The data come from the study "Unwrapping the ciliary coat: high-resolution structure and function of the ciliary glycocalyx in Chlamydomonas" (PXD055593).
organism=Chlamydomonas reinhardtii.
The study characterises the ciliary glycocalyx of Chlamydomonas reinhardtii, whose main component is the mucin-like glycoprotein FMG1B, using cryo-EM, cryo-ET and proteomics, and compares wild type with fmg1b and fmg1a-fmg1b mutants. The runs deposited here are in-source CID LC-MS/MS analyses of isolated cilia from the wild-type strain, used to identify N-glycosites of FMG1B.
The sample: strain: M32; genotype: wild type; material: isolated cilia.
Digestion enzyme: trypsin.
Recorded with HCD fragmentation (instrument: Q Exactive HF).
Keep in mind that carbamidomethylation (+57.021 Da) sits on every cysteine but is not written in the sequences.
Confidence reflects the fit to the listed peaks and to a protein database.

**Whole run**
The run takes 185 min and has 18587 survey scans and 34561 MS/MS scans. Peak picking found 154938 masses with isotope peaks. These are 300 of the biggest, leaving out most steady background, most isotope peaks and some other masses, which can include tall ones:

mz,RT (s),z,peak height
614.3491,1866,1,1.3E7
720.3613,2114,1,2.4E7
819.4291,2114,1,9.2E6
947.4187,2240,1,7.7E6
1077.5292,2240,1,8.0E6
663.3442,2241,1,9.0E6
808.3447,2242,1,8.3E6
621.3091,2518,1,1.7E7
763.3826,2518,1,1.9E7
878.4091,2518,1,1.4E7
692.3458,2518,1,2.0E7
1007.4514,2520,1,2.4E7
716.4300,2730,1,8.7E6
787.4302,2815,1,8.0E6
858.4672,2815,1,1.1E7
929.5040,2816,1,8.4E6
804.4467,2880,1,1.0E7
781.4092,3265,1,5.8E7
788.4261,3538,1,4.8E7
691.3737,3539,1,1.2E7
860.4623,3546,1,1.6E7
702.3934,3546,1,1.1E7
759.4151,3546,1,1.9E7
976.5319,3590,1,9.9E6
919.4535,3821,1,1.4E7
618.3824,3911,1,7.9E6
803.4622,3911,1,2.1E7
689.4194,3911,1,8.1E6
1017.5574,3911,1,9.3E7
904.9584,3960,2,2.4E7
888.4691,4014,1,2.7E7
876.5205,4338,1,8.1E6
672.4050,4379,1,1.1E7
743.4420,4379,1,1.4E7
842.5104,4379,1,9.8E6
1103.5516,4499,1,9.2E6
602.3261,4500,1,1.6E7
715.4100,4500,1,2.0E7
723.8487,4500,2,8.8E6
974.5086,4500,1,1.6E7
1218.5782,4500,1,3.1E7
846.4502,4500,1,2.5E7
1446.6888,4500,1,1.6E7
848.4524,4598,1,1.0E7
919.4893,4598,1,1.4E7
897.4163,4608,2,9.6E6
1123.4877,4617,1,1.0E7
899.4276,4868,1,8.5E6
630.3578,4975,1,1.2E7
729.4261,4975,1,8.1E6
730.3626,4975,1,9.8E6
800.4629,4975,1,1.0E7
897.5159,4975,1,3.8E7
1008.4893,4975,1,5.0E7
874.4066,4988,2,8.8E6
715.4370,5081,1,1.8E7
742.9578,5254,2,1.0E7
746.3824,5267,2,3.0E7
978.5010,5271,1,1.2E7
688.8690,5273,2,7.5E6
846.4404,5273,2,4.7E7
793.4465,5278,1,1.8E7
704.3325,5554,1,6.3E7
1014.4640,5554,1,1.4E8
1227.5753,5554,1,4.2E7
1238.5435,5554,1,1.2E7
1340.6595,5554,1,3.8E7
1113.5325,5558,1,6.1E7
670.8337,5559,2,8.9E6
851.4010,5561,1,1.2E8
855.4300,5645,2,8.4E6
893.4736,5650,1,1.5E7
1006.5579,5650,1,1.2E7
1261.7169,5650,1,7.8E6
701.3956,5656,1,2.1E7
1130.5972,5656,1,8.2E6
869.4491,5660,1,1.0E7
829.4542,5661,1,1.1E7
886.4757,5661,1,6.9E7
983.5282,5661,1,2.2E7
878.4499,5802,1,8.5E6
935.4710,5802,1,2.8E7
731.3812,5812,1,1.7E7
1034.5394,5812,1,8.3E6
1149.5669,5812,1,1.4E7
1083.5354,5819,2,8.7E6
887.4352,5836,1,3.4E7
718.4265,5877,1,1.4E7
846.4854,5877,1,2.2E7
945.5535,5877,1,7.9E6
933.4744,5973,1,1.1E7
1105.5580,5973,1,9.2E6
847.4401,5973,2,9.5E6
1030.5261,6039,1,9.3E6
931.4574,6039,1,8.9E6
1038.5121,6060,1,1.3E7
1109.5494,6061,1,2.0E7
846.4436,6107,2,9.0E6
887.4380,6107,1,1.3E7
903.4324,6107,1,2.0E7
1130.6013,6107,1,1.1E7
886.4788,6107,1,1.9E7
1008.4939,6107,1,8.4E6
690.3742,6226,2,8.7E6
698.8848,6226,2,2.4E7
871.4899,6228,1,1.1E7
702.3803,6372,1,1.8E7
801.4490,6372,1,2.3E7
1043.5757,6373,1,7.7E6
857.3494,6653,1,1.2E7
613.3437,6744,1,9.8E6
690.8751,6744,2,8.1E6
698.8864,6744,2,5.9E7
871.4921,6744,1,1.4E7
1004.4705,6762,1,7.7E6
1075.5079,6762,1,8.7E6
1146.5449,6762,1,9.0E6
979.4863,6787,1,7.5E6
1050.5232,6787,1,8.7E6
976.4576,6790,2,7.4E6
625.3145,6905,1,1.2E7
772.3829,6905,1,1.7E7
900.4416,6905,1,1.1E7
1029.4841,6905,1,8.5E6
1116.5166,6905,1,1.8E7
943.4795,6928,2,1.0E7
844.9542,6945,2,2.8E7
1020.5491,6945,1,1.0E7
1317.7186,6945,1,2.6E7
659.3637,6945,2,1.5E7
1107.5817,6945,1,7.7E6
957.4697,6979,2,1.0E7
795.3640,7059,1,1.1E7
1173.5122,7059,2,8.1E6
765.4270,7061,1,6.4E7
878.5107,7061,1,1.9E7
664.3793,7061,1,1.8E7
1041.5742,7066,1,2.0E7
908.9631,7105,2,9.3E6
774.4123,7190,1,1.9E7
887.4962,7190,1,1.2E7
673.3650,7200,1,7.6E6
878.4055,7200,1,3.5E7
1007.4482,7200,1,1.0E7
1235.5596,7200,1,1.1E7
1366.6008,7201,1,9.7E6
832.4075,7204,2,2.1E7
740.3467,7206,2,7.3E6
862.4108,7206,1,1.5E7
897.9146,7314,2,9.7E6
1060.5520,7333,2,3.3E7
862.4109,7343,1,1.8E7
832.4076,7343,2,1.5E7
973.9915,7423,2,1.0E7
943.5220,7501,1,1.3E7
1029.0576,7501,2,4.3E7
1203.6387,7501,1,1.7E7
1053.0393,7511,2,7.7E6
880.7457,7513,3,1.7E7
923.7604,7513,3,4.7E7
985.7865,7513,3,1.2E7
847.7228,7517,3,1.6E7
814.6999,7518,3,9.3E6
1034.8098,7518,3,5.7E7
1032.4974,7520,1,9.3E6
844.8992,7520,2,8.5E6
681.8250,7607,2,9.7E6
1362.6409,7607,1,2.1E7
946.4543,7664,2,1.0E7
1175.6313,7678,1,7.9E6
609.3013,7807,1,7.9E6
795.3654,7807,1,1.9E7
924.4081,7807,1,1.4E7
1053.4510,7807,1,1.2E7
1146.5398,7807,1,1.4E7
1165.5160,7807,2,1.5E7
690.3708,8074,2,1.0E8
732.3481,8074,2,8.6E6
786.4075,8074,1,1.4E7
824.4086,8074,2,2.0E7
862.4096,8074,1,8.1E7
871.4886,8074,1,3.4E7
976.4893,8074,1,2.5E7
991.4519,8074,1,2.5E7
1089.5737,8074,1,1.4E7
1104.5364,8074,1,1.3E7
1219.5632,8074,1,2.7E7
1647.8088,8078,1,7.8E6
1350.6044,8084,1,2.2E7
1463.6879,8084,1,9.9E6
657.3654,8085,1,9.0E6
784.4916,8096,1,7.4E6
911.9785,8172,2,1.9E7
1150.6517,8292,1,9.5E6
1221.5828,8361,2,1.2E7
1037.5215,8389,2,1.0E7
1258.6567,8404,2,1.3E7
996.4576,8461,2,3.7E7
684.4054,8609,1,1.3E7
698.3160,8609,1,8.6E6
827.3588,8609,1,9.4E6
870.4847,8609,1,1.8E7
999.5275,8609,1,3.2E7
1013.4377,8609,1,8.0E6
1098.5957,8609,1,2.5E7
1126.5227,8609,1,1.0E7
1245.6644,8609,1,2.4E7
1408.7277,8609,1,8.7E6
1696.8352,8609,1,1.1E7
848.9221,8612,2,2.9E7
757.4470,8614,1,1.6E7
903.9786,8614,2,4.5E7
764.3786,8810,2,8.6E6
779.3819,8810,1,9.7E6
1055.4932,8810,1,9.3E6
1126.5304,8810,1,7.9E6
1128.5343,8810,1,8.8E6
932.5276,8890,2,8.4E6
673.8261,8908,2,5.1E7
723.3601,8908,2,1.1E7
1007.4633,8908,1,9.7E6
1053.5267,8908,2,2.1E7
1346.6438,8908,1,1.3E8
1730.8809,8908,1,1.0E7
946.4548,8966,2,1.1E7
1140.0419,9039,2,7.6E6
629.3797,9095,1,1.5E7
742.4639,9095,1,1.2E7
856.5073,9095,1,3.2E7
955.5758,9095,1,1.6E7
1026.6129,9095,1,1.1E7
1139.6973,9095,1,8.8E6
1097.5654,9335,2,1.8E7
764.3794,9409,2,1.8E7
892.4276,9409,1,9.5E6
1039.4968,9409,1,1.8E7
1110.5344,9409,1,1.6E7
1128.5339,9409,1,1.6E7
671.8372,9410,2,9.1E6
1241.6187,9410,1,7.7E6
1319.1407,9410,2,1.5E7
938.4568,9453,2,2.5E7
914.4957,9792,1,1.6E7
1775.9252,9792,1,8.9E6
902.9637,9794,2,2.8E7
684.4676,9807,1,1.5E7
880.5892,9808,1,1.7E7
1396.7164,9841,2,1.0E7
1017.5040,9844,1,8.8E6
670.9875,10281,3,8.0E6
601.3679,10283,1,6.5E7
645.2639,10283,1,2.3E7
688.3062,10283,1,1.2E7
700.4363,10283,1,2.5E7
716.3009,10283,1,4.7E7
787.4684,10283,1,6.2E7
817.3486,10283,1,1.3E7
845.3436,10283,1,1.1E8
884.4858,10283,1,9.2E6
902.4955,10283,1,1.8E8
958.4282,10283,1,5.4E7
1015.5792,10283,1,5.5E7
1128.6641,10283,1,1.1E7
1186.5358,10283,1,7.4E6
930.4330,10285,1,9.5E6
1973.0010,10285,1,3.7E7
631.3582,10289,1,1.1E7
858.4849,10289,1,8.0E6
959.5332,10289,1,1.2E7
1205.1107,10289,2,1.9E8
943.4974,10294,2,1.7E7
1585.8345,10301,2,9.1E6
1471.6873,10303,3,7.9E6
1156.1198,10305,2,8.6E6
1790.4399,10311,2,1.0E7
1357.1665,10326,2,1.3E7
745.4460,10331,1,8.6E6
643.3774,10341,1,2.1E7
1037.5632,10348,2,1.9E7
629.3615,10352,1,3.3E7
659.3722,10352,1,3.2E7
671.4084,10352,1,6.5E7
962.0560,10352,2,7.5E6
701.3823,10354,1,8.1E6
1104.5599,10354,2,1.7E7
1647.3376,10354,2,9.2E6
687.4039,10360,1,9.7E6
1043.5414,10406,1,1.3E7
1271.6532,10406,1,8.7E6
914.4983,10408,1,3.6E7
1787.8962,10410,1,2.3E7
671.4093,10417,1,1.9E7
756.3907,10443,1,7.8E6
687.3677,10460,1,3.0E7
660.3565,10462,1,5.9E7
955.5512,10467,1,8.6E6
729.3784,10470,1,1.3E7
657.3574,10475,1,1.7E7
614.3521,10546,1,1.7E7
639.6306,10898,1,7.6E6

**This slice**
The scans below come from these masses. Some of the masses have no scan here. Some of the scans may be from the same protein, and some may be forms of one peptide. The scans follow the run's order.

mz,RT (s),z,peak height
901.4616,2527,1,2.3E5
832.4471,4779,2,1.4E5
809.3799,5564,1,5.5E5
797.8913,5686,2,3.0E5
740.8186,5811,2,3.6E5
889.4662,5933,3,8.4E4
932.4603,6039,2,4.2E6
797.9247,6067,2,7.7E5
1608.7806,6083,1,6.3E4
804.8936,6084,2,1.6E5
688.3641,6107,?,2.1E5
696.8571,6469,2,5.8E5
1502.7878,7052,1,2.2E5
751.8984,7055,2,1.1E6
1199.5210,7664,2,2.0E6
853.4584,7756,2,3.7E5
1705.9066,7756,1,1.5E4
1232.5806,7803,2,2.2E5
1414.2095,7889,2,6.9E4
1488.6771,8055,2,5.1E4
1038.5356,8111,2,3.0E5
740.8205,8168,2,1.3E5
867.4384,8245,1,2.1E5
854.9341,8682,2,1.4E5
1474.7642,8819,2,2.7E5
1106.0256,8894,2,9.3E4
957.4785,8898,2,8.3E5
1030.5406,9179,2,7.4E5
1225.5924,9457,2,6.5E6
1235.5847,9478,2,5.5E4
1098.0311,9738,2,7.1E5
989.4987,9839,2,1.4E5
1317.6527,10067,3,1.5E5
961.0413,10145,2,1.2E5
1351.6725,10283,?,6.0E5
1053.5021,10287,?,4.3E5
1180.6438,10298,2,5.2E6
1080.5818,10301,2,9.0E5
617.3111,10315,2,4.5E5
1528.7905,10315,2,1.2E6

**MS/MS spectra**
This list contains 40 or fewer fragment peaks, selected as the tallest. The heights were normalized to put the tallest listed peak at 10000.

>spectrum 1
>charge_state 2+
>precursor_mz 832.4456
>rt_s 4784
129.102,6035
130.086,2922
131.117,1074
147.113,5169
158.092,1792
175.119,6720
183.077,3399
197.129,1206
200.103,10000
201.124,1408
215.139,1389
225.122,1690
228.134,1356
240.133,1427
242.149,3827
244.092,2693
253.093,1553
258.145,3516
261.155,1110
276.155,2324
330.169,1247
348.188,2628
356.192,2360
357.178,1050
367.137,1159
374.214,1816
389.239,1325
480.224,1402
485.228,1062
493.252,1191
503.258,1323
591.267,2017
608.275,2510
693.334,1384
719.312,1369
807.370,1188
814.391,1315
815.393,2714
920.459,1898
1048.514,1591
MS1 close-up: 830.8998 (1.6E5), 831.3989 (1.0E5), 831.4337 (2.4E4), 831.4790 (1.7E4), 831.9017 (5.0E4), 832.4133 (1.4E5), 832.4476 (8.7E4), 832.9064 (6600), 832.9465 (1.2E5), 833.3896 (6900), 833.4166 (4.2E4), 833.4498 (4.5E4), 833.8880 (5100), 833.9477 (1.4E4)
Suggested sequence: AQLQDHNLQVQLEK (confidence 99%)
Peak labels:
129.102 y1-H2O
130.086 y1-NH3
147.113 y1
183.077 b2-NH3
200.103 b2
258.145 y2-H2O
276.155 y2
356.192 NLQ internal
357.178 LQD internal
367.137 DHN internal
389.239 y3
493.252 HNLQ internal
693.334 b6
807.370 b7
920.459 b8
1048.514 b9

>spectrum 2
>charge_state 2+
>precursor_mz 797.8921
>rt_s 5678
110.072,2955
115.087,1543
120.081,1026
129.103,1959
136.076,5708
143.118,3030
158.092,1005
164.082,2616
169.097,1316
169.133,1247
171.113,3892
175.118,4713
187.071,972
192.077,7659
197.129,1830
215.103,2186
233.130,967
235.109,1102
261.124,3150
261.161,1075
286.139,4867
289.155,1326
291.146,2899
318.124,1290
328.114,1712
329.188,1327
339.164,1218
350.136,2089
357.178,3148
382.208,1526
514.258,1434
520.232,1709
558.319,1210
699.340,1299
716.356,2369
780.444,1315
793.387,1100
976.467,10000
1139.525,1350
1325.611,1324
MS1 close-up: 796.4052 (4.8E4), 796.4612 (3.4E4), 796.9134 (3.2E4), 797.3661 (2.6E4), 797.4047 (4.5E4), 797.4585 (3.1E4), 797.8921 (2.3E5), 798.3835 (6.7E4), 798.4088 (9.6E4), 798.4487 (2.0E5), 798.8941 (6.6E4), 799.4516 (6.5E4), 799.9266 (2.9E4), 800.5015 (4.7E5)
Suggested sequence: VAVDAYPYPVGQCR (confidence 99%)
Peak labels:
136.076 immonium Y
143.118 a2
158.092 y1-NH3
171.113 b2
175.118 y1
286.139 AVD internal
318.124 y2-NH3
350.136 DAY internal
357.178 AVDA internal
382.208 PVGQ internal
520.232 y4
716.356 b7
976.467 b9
1139.525 y9
1325.611 y11

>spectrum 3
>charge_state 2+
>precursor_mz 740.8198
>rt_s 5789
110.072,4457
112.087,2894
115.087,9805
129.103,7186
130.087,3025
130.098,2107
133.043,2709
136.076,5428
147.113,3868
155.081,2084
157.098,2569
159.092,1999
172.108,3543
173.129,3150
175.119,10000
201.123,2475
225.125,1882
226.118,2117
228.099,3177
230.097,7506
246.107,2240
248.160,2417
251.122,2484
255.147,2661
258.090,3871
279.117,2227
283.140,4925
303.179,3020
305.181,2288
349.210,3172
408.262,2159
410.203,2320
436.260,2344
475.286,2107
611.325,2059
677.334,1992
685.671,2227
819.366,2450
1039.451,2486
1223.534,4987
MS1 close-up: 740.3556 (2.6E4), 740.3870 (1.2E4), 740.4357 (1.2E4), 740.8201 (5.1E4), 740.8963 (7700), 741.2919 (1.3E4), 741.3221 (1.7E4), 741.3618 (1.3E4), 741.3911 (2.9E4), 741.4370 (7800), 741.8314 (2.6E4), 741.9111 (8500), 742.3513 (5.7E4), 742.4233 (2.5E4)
Suggested sequence: PCPSGYWSNEGAR (confidence 70%)
Peak labels:
112.087 immonium R-NH3
133.043 immonium C(cam)
136.076 immonium Y
159.092 immonium W
175.119 y1
230.097 a2
258.090 b2
303.179 y3
819.366 y7
1039.451 y9
1223.534 y11

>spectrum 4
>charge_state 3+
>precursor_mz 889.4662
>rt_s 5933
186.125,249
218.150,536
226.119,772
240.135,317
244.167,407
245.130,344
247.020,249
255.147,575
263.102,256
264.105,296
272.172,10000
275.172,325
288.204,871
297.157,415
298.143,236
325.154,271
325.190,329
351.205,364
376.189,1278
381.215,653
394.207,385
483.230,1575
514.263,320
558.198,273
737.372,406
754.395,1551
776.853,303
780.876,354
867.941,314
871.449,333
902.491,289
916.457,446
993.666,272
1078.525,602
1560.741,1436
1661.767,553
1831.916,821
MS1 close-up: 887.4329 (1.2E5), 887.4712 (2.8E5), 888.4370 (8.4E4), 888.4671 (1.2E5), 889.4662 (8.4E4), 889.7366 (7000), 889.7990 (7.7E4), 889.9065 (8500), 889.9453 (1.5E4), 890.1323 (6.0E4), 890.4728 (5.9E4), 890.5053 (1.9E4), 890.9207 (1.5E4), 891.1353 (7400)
Suggested sequence: APQPAVGLTPPSSAPAAAAAADPNRDPR (confidence 60%)
Peak labels:
226.119 PQ internal
240.135 APA internal
255.147 y2-NH3
272.172 y2
297.157 b3
325.190 PAVG internal
394.207 b4
483.230 DPNR internal
737.372 y6-NH3
754.395 y6
867.941 y18^2
916.457 y19^2
1831.916 y19

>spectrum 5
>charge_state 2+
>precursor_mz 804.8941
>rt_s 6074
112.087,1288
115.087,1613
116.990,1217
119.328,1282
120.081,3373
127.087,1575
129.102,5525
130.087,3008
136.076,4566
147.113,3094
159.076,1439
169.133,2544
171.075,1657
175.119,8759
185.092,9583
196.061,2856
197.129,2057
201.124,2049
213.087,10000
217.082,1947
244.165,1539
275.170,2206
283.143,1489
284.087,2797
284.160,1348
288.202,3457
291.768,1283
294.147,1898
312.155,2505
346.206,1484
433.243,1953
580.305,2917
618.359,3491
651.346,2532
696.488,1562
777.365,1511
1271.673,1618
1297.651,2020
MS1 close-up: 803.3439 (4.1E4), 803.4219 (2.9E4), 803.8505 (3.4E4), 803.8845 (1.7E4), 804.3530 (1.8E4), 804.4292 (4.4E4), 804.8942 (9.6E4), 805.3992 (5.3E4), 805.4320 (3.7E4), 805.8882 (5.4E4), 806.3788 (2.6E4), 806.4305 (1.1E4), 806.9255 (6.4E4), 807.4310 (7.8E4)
Suggested sequence: DPVTTDDTIAFSAGAK (confidence 99%)
Peak labels:
120.081 immonium F
129.102 y1-H2O
130.087 y1-NH3
147.113 y1
159.076 SA internal
169.133 PV-CO internal
185.092 a2
197.129 PV internal
201.124 y2-NH3
213.087 b2
217.082 TD internal
275.170 y3
284.160 a3
294.147 b3-H2O
312.155 b3
346.206 y4
433.243 y5
580.305 y6
651.346 y7
1297.651 y13

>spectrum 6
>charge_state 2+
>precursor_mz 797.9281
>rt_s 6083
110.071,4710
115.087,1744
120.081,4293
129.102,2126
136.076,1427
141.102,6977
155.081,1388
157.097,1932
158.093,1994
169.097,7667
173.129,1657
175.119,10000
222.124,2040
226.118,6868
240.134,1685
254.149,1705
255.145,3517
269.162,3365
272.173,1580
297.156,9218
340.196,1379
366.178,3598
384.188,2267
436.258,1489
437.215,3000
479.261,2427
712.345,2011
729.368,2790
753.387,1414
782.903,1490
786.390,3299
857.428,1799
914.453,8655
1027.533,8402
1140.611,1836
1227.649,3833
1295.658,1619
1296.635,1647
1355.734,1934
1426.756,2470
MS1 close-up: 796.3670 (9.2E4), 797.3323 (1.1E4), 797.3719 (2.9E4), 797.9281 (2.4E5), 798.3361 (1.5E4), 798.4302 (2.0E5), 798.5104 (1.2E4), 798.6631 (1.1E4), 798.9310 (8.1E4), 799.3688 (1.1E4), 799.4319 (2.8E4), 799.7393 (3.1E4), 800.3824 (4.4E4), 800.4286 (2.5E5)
Suggested sequence: APAGASIIGAGPPGTAMR (confidence 99%)
Peak labels:
141.102 a2
155.081 GP internal
158.093 y1-NH3
169.097 b2
175.119 y1
222.124 b3-H2O
226.118 PAG internal
240.134 b3
269.162 a4
297.156 b4
384.188 PAGAS internal
437.215 b6-H2O
712.345 y7-NH3
729.368 y7
753.387 y17-H2O^2
786.390 y8
857.428 y9
914.453 y10
1027.533 y11
1140.611 y12
1227.649 y13
1426.756 y16

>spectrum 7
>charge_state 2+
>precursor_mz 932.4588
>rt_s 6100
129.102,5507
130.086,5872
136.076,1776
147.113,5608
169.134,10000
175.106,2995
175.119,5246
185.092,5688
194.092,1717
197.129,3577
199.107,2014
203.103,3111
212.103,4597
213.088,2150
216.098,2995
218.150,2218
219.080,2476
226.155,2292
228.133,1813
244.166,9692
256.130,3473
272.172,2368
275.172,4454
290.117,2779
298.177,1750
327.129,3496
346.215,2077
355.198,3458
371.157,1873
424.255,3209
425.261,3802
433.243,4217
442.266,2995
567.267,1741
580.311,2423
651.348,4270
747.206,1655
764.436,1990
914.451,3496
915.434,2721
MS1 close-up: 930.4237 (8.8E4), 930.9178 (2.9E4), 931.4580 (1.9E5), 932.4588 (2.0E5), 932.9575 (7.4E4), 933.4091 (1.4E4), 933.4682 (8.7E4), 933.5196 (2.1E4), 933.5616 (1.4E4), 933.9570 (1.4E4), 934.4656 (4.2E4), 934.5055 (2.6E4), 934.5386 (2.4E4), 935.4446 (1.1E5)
Suggested sequence: TTAD(-h2o)PVTTDDTIAFSAGAK (confidence 35%); or TTADPVTTDD(-h2o)TIAFSAGAK (confidence 10%); or TTADPVTTD(-h2o)DTIAFSAGAK (confidence 10%); or TTADPVTTDDT(-h2o)IAFSAGAK (confidence 5%)
Localization is not certain.
Peak labels (top candidate):
129.102 y1-H2O
130.086 y1-NH3
147.113 y1
175.106 a2
185.092 b2-H2O
203.103 b2
216.098 SAG internal
218.150 y2
256.130 b3-H2O
275.172 y3
298.177 PVT internal
371.157 b4
433.243 y5
580.311 y6
651.348 y7
764.436 y8

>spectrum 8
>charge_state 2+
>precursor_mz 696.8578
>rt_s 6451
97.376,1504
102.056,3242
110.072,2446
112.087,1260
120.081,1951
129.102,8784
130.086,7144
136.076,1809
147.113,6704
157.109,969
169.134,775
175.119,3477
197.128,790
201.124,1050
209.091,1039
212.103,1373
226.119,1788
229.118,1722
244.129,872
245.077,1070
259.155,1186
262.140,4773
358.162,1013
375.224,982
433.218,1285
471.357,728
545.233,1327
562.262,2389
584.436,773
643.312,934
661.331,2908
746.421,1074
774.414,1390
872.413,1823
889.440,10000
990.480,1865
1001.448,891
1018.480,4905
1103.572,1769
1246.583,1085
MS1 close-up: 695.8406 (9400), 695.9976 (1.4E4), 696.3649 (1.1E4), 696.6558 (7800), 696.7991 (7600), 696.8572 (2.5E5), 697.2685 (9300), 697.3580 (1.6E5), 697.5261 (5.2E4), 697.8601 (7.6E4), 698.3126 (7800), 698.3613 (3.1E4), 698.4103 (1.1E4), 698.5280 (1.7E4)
Suggested sequence: RFEEVLDELDK (confidence 99%)
Peak labels:
102.056 immonium E
112.087 immonium R-NH3
120.081 immonium F
129.102 y1-H2O
130.086 y1-NH3
147.113 y1
201.124 EV-CO internal
229.118 EV internal
244.129 y2-H2O
245.077 DE internal
262.140 y2
358.162 EEV internal
375.224 y3
433.218 b3
545.233 b4-NH3
562.262 b4
661.331 b5
746.421 a6
774.414 b6
872.413 b7-NH3
889.440 b7
1001.448 b8-NH3
1018.480 b8
1246.583 b10

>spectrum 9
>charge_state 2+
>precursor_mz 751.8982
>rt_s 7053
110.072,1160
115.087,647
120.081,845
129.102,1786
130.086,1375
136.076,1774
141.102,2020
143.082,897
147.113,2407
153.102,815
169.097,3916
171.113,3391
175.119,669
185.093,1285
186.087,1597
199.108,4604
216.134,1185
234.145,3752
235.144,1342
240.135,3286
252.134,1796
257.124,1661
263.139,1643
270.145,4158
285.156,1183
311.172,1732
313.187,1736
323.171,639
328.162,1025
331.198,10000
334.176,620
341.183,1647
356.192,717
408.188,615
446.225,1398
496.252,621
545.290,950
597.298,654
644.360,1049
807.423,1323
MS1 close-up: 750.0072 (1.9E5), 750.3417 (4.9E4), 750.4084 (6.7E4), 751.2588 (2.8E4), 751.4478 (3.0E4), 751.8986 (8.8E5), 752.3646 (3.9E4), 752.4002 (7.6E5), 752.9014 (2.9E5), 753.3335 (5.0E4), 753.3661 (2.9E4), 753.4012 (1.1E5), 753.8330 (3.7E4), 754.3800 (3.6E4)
Suggested sequence: TPAAANAVYVVDPSK (confidence 99%)
Peak labels:
115.087 AA-CO internal
129.102 y1-H2O
130.086 y1-NH3
136.076 immonium Y
141.102 PA-CO internal
143.082 AA internal
147.113 y1
169.097 PA internal
171.113 a2
185.093 PS internal
186.087 AN internal
199.108 b2
216.134 y2-H2O
234.145 y2
235.144 VY-CO internal
240.135 PAA internal
252.134 b3-H2O
257.124 AAN internal
263.139 VY internal
270.145 b3
285.156 NAV internal
311.172 PAAA internal
313.187 y3-H2O
323.171 b4-H2O
328.162 AAAN internal
331.198 y3
334.176 AVY internal
341.183 b4
356.192 ANAV internal
446.225 y4
496.252 PAAANA internal
545.290 y5
597.298 b7
644.360 y6
807.423 y7

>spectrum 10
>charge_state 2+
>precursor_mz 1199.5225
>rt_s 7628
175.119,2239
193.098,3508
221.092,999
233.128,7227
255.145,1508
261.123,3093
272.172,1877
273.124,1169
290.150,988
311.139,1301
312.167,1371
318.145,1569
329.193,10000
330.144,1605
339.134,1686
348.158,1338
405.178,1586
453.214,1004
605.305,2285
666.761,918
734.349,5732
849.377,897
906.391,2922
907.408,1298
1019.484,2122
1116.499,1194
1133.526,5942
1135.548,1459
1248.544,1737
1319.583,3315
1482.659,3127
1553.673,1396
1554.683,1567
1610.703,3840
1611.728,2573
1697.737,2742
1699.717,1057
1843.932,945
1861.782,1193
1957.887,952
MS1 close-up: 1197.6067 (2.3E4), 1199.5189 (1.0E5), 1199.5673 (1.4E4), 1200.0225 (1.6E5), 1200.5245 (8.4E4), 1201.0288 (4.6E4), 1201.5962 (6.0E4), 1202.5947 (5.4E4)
Suggested sequence: GYYGPYSGAYADNLGDEFEGPR (confidence 99%)
Peak labels:
175.119 y1
193.098 a2
221.092 b2
233.128 PY-CO internal
255.145 y2-NH3
261.123 PY internal
272.172 y2
312.167 y3-NH3
318.145 YGP internal
329.193 y3
330.144 PYS-H2O internal
348.158 PYS internal
405.178 GPYS internal
605.305 y5
734.349 y6
849.377 y7
906.391 y8
1019.484 y9
1116.499 y10-NH3
1133.526 y10
1248.544 y11
1319.583 y12
1482.659 y13
1553.673 y14
1554.683 y14 M+1
1610.703 y15
1697.737 y16
1957.887 y18

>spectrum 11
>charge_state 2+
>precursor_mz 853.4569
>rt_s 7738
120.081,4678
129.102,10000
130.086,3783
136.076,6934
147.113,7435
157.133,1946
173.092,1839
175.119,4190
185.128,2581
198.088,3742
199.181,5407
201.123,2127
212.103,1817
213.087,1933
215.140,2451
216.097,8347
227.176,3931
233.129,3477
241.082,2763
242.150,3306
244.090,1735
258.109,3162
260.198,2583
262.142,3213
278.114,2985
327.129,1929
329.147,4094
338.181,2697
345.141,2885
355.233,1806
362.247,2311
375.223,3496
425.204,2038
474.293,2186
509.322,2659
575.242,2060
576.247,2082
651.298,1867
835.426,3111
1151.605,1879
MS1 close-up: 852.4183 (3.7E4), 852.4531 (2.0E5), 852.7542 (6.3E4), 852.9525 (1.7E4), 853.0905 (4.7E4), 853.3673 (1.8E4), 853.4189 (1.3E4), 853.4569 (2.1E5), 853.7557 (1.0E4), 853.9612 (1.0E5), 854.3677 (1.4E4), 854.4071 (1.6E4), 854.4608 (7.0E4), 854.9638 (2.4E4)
Suggested sequence: ILQEALADYNTVLDK (confidence 99%)
Peak labels:
129.102 y1-H2O
130.086 y1-NH3
136.076 immonium Y
147.113 y1
199.181 a2
227.176 b2
262.142 y2
329.147 QEA internal
355.233 b3
375.223 y3
474.293 y4
835.426 y7-NH3
1151.605 y10

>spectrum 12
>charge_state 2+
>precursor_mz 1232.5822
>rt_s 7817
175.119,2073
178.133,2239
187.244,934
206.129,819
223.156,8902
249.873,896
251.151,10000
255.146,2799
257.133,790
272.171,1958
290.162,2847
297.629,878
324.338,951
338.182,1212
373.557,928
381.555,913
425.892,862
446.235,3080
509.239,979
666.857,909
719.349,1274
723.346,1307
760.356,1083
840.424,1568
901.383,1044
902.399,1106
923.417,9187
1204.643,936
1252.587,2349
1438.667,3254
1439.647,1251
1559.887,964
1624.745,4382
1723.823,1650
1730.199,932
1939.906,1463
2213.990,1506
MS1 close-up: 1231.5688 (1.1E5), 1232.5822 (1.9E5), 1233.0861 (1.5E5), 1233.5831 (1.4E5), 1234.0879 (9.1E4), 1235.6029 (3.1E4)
Suggested sequence: HLSSTSQVWWTIDYGAGESSPR (confidence 99%)
Peak labels:
175.119 y1
223.156 a2
251.151 b2
255.146 y2-NH3
272.171 y2
338.182 b3
446.235 y4
723.346 b7-H2O
760.356 y8
840.424 b8
923.417 y9
1252.587 y12
1438.667 y13
1624.745 y14
1723.823 y15
2213.990 y20

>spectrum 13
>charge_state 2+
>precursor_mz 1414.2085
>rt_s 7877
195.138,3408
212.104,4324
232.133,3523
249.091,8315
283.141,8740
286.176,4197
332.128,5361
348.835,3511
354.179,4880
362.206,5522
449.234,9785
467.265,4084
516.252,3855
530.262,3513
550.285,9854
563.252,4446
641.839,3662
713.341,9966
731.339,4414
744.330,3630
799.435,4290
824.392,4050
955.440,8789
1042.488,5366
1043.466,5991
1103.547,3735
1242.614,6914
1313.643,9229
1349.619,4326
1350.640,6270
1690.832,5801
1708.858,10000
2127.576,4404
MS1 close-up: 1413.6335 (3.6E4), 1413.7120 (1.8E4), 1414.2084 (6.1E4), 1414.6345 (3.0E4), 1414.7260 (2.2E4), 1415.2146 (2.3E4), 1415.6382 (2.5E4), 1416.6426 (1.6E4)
Suggested sequence: TALTM(ox)TNVGAAAPNAIASLSNQYTSGGTK isolated at M+1 (confidence 90%)
Peak labels:
212.104 PN internal
249.091 TM(ox) internal
283.141 APN internal
286.176 b3
354.179 AAPN internal
362.206 y4
449.234 y5
467.265 PNAIA internal
516.252 b5-H2O
550.285 y6
713.341 y7
731.339 b7-H2O
824.392 y8-NH3
955.440 y9
1042.488 y10
1242.614 y12
1313.643 y13
1690.832 y17-H2O
1708.858 y17

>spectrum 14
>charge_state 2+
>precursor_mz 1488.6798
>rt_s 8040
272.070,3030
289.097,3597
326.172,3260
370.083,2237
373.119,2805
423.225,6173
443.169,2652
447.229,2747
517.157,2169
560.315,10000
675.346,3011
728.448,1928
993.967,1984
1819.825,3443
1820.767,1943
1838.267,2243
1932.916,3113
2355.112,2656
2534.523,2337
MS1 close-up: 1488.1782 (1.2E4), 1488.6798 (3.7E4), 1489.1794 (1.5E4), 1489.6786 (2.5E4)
Suggested sequence: QCTACPPLDLGGGNLVEQCTEDLGSQR isolated at M+1 (confidence 90%)
Peak labels:
272.070 b2-NH3
289.097 b2
326.172 PLD internal
373.119 b3-NH3
423.225 PPLD internal
443.169 b4-H2O
447.229 y4
560.315 y5
675.346 y6
1819.825 y17
1932.916 y18
2355.112 y22

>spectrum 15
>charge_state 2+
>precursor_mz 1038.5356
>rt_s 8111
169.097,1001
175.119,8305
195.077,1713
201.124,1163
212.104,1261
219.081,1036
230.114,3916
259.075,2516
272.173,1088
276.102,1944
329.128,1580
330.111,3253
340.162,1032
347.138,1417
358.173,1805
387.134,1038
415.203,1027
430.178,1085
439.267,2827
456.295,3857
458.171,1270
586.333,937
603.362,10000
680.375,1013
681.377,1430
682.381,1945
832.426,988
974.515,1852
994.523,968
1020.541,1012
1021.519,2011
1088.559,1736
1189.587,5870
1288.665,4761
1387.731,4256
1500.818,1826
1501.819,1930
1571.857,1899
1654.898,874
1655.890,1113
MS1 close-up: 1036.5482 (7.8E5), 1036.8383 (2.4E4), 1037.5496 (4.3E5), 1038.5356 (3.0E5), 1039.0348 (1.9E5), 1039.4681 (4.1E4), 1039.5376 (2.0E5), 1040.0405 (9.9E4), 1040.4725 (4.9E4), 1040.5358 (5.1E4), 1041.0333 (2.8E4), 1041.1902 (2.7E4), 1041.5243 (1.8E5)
Suggested sequence: TQQM(ox)ALVVTNAANDFPALR (confidence 99%)
Peak labels:
169.097 PA internal
175.119 y1
201.124 VT internal
212.104 b2-H2O
219.081 M(ox)A internal
230.114 b2
276.102 QM(ox) internal
340.162 b3-H2O
347.138 QM(ox)A internal
358.173 b3
439.267 y4-NH3
456.295 y4
586.333 y5-NH3
603.362 y5
832.426 y7
974.515 y9
1088.559 y10
1189.587 y11
1288.665 y12
1387.731 y13
1500.818 y14
1501.819 y14 M+1
1571.857 y15
1654.898 y16-CH4SO
1655.890 y16-CH4SO M+1

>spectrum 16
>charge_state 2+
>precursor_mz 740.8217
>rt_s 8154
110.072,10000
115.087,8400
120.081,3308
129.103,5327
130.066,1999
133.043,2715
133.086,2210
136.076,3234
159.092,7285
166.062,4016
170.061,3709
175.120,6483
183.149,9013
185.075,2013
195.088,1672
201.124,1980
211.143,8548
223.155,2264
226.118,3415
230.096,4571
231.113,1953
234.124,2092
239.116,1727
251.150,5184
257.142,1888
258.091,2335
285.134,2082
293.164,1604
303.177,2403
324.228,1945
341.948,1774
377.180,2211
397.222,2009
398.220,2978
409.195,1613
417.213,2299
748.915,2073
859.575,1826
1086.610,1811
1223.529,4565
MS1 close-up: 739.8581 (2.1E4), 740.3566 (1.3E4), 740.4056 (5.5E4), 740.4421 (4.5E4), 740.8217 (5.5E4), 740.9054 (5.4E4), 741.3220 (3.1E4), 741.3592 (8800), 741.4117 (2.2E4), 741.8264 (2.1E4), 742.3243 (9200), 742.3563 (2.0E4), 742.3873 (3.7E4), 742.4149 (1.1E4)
Suggested sequence: not identified

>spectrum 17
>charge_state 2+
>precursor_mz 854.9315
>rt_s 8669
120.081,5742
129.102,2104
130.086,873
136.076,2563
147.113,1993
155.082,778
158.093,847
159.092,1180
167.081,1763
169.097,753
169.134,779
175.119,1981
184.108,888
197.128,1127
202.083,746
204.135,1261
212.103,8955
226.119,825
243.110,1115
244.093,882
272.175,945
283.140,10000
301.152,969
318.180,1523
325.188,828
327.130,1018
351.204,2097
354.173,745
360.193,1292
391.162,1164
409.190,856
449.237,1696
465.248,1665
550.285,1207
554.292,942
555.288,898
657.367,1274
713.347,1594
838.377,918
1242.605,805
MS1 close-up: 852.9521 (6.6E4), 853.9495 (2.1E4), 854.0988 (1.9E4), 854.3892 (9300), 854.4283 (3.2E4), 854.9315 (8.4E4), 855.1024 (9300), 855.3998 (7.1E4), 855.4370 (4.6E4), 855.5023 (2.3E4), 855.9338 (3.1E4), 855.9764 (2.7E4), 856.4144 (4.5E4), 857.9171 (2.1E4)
Suggested sequence: PNAIASLSNQYTSGGTK (confidence 99%)
Peak labels:
129.102 y1-H2O
130.086 y1-NH3
136.076 immonium Y
147.113 y1
184.108 a2
202.083 SN internal
212.103 b2
243.110 NQ internal
283.140 b3
449.237 y5
550.285 y6
554.292 b6
713.347 y7
1242.605 y12

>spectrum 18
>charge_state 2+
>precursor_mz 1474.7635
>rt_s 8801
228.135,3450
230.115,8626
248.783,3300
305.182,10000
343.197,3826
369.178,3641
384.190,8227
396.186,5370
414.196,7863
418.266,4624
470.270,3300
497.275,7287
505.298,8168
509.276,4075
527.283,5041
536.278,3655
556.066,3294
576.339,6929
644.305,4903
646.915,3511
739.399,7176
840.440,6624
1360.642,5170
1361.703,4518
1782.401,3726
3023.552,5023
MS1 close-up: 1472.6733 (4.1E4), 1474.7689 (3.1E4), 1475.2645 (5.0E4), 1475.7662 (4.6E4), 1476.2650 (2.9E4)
Suggested sequence: TTTGALSTTPTANLVSAGTYTVTYASIGTK (confidence 60%)
Peak labels:
228.135 NL internal
230.115 TGA internal
305.182 y3
343.197 TGAL internal
384.190 PTAN internal
414.196 b5-H2O
418.266 y4
497.275 PTANL internal
505.298 y5
527.283 b6-H2O
576.339 y6
739.399 y7
840.440 y8
1361.703 y13

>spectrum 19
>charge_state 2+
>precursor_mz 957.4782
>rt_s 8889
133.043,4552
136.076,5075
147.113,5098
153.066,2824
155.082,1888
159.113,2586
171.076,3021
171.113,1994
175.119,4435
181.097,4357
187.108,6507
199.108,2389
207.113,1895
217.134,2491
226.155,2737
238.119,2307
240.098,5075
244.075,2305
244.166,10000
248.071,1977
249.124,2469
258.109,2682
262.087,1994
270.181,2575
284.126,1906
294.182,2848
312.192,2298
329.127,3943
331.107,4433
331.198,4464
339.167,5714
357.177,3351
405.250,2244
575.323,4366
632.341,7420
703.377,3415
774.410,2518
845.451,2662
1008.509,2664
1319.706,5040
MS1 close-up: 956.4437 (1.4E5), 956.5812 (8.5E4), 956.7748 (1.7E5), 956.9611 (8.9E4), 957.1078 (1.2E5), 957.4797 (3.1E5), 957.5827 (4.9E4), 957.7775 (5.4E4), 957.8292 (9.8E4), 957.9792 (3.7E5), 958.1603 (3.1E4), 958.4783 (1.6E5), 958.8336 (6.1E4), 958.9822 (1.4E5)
Suggested sequence: VSCTFPTLYAAAGPFSPK (confidence 99%)
Peak labels:
133.043 immonium C(cam)
136.076 immonium Y
147.113 y1
155.082 GP internal
159.113 a2
171.113 PT-CO internal
181.097 PT-H2O internal
187.108 b2
199.108 PT internal
226.155 y2-H2O
244.075 CT-H2O internal
244.166 y2
248.071 SC internal
249.124 TF internal
262.087 CT internal
294.182 PTL-H2O internal
312.192 PTL internal
329.127 b3-H2O
331.198 y3
575.323 y5
632.341 y6
703.377 y7
774.410 y8
845.451 y9
1008.509 y10
1319.706 y13

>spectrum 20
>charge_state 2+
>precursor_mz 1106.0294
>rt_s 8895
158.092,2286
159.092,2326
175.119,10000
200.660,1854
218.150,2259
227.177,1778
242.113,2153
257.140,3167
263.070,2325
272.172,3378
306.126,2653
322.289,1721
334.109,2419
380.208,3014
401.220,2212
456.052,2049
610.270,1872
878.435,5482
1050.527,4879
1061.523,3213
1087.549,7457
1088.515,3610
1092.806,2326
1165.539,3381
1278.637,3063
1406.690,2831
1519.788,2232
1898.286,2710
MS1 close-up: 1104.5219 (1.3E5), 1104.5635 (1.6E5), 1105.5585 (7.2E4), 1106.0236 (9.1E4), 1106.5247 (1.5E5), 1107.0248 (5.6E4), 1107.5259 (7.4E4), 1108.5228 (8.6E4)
Suggested sequence: ADM(ox)WATIQLDTAPGVFESSR (confidence 90%)
Peak labels:
158.092 y1-NH3
159.092 immonium W
175.119 y1
263.070 DM(ox) internal
334.109 b3
401.220 PGVF internal
878.435 y8
1050.527 y10
1165.539 y11
1278.637 y12
1406.690 y13
1519.788 y14

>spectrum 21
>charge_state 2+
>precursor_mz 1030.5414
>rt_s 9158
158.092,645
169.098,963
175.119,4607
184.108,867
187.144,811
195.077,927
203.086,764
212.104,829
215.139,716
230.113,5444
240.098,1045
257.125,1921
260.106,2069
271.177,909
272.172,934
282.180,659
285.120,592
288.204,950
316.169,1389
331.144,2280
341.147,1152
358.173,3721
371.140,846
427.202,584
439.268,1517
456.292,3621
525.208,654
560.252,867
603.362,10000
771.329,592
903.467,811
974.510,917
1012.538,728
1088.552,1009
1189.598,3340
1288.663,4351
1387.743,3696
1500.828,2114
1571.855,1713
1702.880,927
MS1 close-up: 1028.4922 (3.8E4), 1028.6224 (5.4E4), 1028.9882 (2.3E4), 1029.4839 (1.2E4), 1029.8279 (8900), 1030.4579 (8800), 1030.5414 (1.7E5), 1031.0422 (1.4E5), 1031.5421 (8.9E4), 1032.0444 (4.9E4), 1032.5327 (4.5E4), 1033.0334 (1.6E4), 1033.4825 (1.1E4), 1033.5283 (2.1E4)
Relative to scan 15, the neutral mass is about 15.99 Da lighter. Shared peaks include that scan's y5, y9, y10, y11, y12, y13, y14 and y15.
Suggested sequence: TQQMALVVTNAANDFPALR (confidence 99%)
Peak labels:
158.092 y1-NH3
169.098 PA internal
175.119 y1
203.086 MA internal
212.104 b2-H2O
230.113 b2
257.125 QQ internal
260.106 QM internal
271.177 y2-NH3
282.180 PAL internal
288.204 y2
316.169 MAL internal
331.144 QMA internal
341.147 b3-NH3
358.173 b3
439.268 y4-NH3
456.292 y4
560.252 b5
603.362 y5
903.467 y8
974.510 y9
1088.552 y10
1189.598 y11
1288.663 y12
1387.743 y13
1500.828 y14
1571.855 y15
1702.880 y16

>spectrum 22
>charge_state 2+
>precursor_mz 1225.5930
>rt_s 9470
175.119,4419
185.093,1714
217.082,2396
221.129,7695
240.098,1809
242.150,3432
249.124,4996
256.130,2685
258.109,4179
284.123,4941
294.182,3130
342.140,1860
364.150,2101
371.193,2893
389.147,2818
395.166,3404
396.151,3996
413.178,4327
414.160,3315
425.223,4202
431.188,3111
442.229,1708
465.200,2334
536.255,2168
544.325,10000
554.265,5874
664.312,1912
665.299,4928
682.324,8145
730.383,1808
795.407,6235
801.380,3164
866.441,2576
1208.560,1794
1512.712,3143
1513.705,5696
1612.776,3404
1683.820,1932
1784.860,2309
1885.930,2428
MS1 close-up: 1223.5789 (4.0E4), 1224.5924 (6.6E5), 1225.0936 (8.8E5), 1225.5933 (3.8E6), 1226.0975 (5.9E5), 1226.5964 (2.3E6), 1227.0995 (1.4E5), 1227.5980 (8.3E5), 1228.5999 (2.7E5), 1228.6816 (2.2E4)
Suggested sequence: TFTDVTTAVATDAN(deam)YFADQQLR isolated at M+1 (confidence 75%)
Peak labels:
175.119 y1
221.129 a2
242.150 AVA internal
249.124 b2
364.150 FTD internal
465.200 b4
544.325 y4
730.383 y6
1208.560 y10-H2O
1513.705 y13
1612.776 y14
1683.820 y15
1784.860 y16
1885.930 y17

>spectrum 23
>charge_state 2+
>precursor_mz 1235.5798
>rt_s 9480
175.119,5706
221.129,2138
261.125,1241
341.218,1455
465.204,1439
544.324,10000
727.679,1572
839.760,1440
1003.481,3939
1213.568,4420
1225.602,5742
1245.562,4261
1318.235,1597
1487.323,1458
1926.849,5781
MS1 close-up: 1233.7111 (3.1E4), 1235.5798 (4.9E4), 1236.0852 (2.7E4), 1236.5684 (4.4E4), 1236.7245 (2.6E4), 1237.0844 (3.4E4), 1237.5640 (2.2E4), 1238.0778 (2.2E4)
Suggested sequence: TFTDVTTAVATDANYFADQQLR plus a sodium ion in place of a proton (+21.982 Da), site not determined (confidence 40%)
Peak labels:
175.119 y1
221.129 a2
465.204 b4
544.324 y4
1003.481 y18^2
1225.602 y10
1245.562 b12
1926.849 b18

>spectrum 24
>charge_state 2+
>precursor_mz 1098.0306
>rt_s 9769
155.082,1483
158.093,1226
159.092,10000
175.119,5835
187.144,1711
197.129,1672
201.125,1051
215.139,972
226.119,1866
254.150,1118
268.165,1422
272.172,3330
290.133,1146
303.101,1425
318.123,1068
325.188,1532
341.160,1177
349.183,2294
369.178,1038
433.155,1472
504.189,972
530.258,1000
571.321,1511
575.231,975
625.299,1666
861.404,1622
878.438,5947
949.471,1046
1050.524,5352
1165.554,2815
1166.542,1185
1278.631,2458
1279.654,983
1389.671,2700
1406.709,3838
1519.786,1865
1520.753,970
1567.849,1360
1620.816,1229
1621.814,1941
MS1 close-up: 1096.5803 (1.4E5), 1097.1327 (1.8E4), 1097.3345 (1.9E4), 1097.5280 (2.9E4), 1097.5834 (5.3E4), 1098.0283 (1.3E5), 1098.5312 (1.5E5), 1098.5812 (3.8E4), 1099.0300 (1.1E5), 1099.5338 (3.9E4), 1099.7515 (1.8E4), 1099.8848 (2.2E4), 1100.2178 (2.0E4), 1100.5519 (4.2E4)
Against scan 20, the neutral mass is about 16.00 Da lighter. Shared peaks include that scan's y1, y8, y10, y11, y12, y13 and y14.
Suggested sequence: ADMWATIQLDTAPGVFESSR (confidence 99%)
Peak labels:
155.082 PG internal
158.093 y1-NH3
159.092 immonium W
175.119 y1
187.144 TI-CO internal
197.129 TI-H2O internal
215.139 TI internal
226.119 APG internal
254.150 PGV internal
325.188 APGV internal
349.183 y3
433.155 DMW internal
504.189 b4
530.258 PGVFE internal
575.231 b5
625.299 y5
861.404 y8-NH3
878.438 y8
949.471 y9
1050.524 y10
1165.554 y11
1278.631 y12
1389.671 y13-NH3
1406.709 y13
1519.786 y14
1620.816 y15
1621.814 y15 M+1

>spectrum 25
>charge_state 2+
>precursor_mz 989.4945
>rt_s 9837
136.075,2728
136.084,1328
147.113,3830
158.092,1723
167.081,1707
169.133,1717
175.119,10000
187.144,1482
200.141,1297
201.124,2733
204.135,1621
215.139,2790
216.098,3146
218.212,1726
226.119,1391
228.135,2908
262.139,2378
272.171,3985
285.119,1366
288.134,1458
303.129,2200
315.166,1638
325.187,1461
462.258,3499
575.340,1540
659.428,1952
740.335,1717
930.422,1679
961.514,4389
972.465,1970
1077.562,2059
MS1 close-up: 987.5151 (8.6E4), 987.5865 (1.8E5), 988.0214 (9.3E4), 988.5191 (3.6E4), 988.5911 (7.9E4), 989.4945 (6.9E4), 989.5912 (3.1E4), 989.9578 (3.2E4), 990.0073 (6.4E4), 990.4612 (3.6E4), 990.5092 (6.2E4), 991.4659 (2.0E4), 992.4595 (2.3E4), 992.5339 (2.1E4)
Suggested sequence: TSNLNEELGMVNTILSDK (confidence 90%)
Peak labels:
147.113 y1
262.139 y2
285.119 b3-H2O
303.129 b3
315.166 SNL internal
462.258 y4
575.340 y5
1077.562 y10

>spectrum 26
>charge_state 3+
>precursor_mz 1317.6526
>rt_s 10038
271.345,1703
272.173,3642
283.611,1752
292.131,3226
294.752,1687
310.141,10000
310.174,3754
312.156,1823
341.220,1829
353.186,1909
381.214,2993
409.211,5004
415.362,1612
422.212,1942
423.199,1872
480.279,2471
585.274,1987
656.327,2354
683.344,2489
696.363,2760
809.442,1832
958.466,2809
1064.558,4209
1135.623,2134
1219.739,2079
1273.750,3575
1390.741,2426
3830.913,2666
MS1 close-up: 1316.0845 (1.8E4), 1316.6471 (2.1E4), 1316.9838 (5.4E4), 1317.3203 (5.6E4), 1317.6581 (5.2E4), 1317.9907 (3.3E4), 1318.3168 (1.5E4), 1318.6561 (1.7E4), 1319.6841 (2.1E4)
Suggested sequence: DPPVPPSASSGVQFACALYTGQNVNPASAPSAITDAVYK isolated at M+3 (confidence 45%); or DPPVPPSASSGVQFACALYTGQN(deam)VNPASAPSAITDAVYK isolated at M+2 (confidence 5%)
The 1 Da shift has two readings: isotope or deamidation.
Peak labels (top candidate):
292.131 b3-H2O
310.141 b3
310.174 y2
353.186 PPSA internal
381.214 a4
409.211 b4
480.279 y4
696.363 y6
809.442 y7
1064.558 y10
1390.741 y14

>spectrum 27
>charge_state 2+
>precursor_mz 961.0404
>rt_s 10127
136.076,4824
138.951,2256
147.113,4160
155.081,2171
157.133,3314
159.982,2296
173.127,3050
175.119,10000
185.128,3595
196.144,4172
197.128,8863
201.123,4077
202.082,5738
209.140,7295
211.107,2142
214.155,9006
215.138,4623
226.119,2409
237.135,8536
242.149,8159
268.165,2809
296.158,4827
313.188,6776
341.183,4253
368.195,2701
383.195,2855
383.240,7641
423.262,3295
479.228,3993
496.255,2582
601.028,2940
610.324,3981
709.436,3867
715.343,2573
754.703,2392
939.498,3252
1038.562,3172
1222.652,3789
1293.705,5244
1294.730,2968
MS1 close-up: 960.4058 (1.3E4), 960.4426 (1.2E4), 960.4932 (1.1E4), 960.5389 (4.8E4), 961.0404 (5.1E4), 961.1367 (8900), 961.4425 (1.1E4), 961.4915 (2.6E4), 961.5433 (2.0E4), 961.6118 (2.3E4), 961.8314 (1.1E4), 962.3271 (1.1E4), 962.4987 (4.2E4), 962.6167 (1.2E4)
Suggested sequence: QLASNIAALVDDLNVHVK isolated at M+1 (confidence 90%)
Peak labels:
147.113 y1
214.155 a2
242.149 b2
296.158 b3-NH3
313.188 b3
383.195 b4-NH3
383.240 y3
496.255 b5-H2O
610.324 b6-NH3
709.436 y6
939.498 y8
1038.562 y9
1293.705 y12

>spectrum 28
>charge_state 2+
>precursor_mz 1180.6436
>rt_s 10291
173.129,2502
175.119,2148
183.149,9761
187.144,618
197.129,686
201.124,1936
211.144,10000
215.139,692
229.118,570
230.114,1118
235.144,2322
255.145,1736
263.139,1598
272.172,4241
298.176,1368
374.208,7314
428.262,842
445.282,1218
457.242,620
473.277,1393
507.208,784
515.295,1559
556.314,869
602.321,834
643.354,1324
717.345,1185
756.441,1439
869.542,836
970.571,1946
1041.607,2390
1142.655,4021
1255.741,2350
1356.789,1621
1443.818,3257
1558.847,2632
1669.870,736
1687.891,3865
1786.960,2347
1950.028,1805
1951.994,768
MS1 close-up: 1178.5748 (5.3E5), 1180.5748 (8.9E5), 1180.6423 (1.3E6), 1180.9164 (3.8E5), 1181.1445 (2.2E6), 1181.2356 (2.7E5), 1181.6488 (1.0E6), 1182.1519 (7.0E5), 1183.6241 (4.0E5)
Suggested sequence: TVPIYVEDSTLTATLLQSGVPR (confidence 99%)
Peak labels:
173.129 a2
175.119 y1
183.149 PI-CO internal
187.144 TL-CO internal
197.129 VP internal
201.124 b2
211.144 PI internal
215.139 TL internal
229.118 VE internal
235.144 YV-CO internal
255.145 y2-NH3
263.139 YV internal
272.172 y2
298.176 b3
374.208 PIY internal
428.262 y4
473.277 VPIY internal
507.208 YVED internal
515.295 y5
556.314 b5-H2O
602.321 PIYVE internal
643.354 y6
717.345 PIYVED internal
756.441 y7
970.571 y9
1041.607 y10
1142.655 y11
1255.741 y12
1356.789 y13
1443.818 y14
1558.847 y15
1669.870 y16-H2O
1687.891 y16
1786.960 y17
1950.028 y18

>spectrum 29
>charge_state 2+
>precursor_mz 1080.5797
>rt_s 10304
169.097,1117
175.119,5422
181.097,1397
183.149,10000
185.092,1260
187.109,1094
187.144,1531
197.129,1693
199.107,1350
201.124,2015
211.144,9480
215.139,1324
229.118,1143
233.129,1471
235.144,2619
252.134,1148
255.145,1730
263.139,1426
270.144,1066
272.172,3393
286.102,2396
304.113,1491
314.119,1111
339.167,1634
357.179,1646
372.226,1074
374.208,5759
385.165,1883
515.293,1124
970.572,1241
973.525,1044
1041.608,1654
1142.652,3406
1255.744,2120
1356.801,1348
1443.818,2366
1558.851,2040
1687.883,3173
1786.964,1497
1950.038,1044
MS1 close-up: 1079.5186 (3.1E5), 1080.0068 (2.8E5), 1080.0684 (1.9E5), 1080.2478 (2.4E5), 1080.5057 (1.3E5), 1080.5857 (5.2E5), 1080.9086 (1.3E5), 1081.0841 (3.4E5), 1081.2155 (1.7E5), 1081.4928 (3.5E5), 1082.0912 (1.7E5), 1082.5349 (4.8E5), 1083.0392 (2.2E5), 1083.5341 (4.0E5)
Relative to scan 28, this peptide measures about 200.13 Da lighter. Shared peaks include scan 28's y11, y12, y13, y14, y15, y16, y17 and y18.
Suggested sequence: PIYVEDSTLTATLLQSGVPR (confidence 99%)
Peak labels:
175.119 y1
183.149 a2
187.144 TL-CO internal
197.129 VP internal
201.124 VE-CO internal
211.144 b2
215.139 TL internal
229.118 VE internal
235.144 YV-CO internal
255.145 y2-NH3
263.139 YV internal
272.172 y2
286.102 DST-H2O internal
304.113 DST internal
374.208 b3
515.293 y5
970.572 y9
1041.608 y10
1142.652 y11
1255.744 y12
1356.801 y13
1443.818 y14
1558.851 y15
1687.883 y16
1786.964 y17
1950.038 y18

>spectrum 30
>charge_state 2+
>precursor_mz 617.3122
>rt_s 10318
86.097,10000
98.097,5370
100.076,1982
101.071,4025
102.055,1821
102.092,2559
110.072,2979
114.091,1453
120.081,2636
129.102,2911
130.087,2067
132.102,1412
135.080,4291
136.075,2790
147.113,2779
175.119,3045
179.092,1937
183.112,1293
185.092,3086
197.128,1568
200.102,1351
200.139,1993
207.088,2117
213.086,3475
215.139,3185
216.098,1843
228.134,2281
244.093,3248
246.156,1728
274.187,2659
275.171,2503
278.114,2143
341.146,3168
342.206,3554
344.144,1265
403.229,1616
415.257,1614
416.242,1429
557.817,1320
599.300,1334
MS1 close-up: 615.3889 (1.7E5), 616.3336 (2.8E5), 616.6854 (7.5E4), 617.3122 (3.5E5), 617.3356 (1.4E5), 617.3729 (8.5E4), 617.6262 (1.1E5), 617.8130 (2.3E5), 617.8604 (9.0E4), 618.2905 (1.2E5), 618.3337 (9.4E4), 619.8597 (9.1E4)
Suggested sequence: unknown

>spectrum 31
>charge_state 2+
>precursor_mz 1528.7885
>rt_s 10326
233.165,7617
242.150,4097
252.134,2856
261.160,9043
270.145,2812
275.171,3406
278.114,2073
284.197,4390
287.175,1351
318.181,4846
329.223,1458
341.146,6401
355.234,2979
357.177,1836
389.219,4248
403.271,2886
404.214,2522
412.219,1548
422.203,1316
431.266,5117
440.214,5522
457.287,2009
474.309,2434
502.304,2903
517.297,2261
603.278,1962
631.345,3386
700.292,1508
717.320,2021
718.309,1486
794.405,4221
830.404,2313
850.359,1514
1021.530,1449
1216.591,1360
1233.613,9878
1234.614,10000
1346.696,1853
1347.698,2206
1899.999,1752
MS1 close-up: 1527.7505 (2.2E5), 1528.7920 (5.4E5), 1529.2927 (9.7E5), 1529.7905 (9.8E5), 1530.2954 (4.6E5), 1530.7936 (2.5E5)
Suggested sequence: IFIGIAPTASTNYDFVIPDQVYNLEGAK (confidence 90%)
Peak labels:
233.165 a2
242.150 GIA internal
252.134 APT-H2O internal
261.160 b2
270.145 APT internal
275.171 y3
284.197 IGI internal
318.181 FIG internal
341.146 PDQ internal
355.234 IGIA internal
357.177 NLE internal
403.271 a4
404.214 y4
431.266 b4
440.214 PDQV internal
517.297 y5
603.278 PDQVY internal
631.345 y6
717.320 PDQVYN internal
794.405 y7
1021.530 y9
1216.591 y11-NH3
1233.613 y11
1234.614 y11 M+1
1346.696 y12
1347.698 y12 M+1

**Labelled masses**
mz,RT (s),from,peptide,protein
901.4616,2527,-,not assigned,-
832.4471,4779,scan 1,AQLQDHNLQVQLEK,IFT74
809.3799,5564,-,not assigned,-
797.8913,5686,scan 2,VAVDAYPYPVGQCR,Tyrosine-protein kinase ephrin type A/B receptor-like domain-containing protein (A8J9H7)
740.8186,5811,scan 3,PCPSGYWSNEGAR (uncertain),"Tyrosine-protein kinase ephrin type A/B receptor-like domain-containing protein (A8J9H7), if the peptide is right"
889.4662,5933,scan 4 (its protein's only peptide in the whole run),APQPAVGLTPPSSAPAAAAAADPNRDPR (uncertain),"Uncharacterized protein (A0A2K3CV68), if the peptide is right (rests on one peptide)"
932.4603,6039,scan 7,TTAD(-h2o)PVTTDDTIAFSAGAK (only a guess),"Tyrosine-protein kinase ephrin type A/B receptor-like domain-containing protein (A8J9H7), if the peptide is right"
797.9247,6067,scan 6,APAGASIIGAGPPGTAMR,IFT74
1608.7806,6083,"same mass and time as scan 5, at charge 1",DPVTTDDTIAFSAGAK,Tyrosine-protein kinase ephrin type A/B receptor-like domain-containing protein (A8J9H7)
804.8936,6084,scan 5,DPVTTDDTIAFSAGAK,Tyrosine-protein kinase ephrin type A/B receptor-like domain-containing protein (A8J9H7)
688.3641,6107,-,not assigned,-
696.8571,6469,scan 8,RFEEVLDELDK,IFT74
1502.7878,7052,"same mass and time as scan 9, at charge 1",TPAAANAVYVVDPSK,Tyrosine-protein kinase ephrin type A/B receptor-like domain-containing protein (A8J9H7)
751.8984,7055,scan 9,TPAAANAVYVVDPSK,Tyrosine-protein kinase ephrin type A/B receptor-like domain-containing protein (A8J9H7)
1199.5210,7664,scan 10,GYYGPYSGAYADNLGDEFEGPR,Tyrosine-protein kinase ephrin type A/B receptor-like domain-containing protein (A8J9H7)
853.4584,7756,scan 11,ILQEALADYNTVLDK,IFT74
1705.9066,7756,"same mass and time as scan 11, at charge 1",ILQEALADYNTVLDK,IFT74
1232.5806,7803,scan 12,HLSSTSQVWWTIDYGAGESSPR,Tyrosine-protein kinase ephrin type A/B receptor-like domain-containing protein (A8J9H7)
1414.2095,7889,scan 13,TALTM(ox)TNVGAAAPNAIASLSNQYTSGGTK isolated at M+1,Tyrosine-protein kinase ephrin type A/B receptor-like domain-containing protein (A8J9H7)
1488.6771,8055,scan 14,QCTACPPLDLGGGNLVEQCTEDLGSQR isolated at M+1,Tyrosine-protein kinase ephrin type A/B receptor-like domain-containing protein (A8J9H7)
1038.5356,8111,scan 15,TQQM(ox)ALVVTNAANDFPALR,Tyrosine-protein kinase ephrin type A/B receptor-like domain-containing protein (A8J9H7)
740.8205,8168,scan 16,not assigned,-
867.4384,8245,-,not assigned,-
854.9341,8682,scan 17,PNAIASLSNQYTSGGTK,Tyrosine-protein kinase ephrin type A/B receptor-like domain-containing protein (A8J9H7)
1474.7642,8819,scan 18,TTTGALSTTPTANLVSAGTYTVTYASIGTK (uncertain),"Tyrosine-protein kinase ephrin type A/B receptor-like domain-containing protein (A8J9H7), if the peptide is right"
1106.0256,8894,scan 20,ADM(ox)WATIQLDTAPGVFESSR,Tyrosine-protein kinase ephrin type A/B receptor-like domain-containing protein (A8J9H7)
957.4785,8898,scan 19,VSCTFPTLYAAAGPFSPK,Tyrosine-protein kinase ephrin type A/B receptor-like domain-containing protein (A8J9H7)
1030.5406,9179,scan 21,TQQMALVVTNAANDFPALR,Tyrosine-protein kinase ephrin type A/B receptor-like domain-containing protein (A8J9H7)
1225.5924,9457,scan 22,TFTDVTTAVATDAN(deam)YFADQQLR isolated at M+1 (uncertain),"Tyrosine-protein kinase ephrin type A/B receptor-like domain-containing protein (A8J9H7), if the peptide is right"
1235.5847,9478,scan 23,"TFTDVTTAVATDANYFADQQLR, carrying a sodium ion in place of a proton (+21.982 Da) at an undetermined site (only a guess)","Tyrosine-protein kinase ephrin type A/B receptor-like domain-containing protein (A8J9H7), if the peptide is right"
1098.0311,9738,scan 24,ADMWATIQLDTAPGVFESSR,Tyrosine-protein kinase ephrin type A/B receptor-like domain-containing protein (A8J9H7)
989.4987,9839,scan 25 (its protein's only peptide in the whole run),TSNLNEELGMVNTILSDK,Phospholipid-transporting ATPase (A0A2K3D560) (rests on one peptide)
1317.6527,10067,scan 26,DPPVPPSASSGVQFACALYTGQNVNPASAPSAITDAVYK isolated at M+3 (only a guess),"Tyrosine-protein kinase ephrin type A/B receptor-like domain-containing protein (A8J9H7), if the peptide is right"
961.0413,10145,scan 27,QLASNIAALVDDLNVHVK isolated at M+1,IFT74
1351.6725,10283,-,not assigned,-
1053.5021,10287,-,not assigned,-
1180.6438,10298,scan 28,TVPIYVEDSTLTATLLQSGVPR,Tyrosine-protein kinase ephrin type A/B receptor-like domain-containing protein (A8J9H7)
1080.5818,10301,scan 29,PIYVEDSTLTATLLQSGVPR,Tyrosine-protein kinase ephrin type A/B receptor-like domain-containing protein (A8J9H7)
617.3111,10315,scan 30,not assigned,-
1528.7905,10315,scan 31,IFIGIAPTASTNYDFVIPDQVYNLEGAK,Tyrosine-protein kinase ephrin type A/B receptor-like domain-containing protein (A8J9H7)

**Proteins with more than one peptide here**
- Scans 1, 6, 8, 11 and 27: 5 peptides of Intraflagellar transport protein 74 (IFT74, Q6RCE1). These scans cover residues 47-64, 187-201, 288-298, 577-590 and 620-637 of its 641 residues.
- Scans 2, 5, 9, 10, 12, 13, 14, 15, 17, 19, 20, 21, 24, 28, 29 and 31: 14 peptides of Tyrosine-protein kinase ephrin type A/B receptor-like domain-containing protein (CHLRE_16g650600v5, A8J9H7). These scans cover residues 146-167, 187-234, 254-268, 395-461, 1108-1125, 1201-1214, 1494-1512, 1771-1792 and 1810-1836 of its 1987 residues. Scans 3, 7, 18, 22, 23 and 26 may belong here too.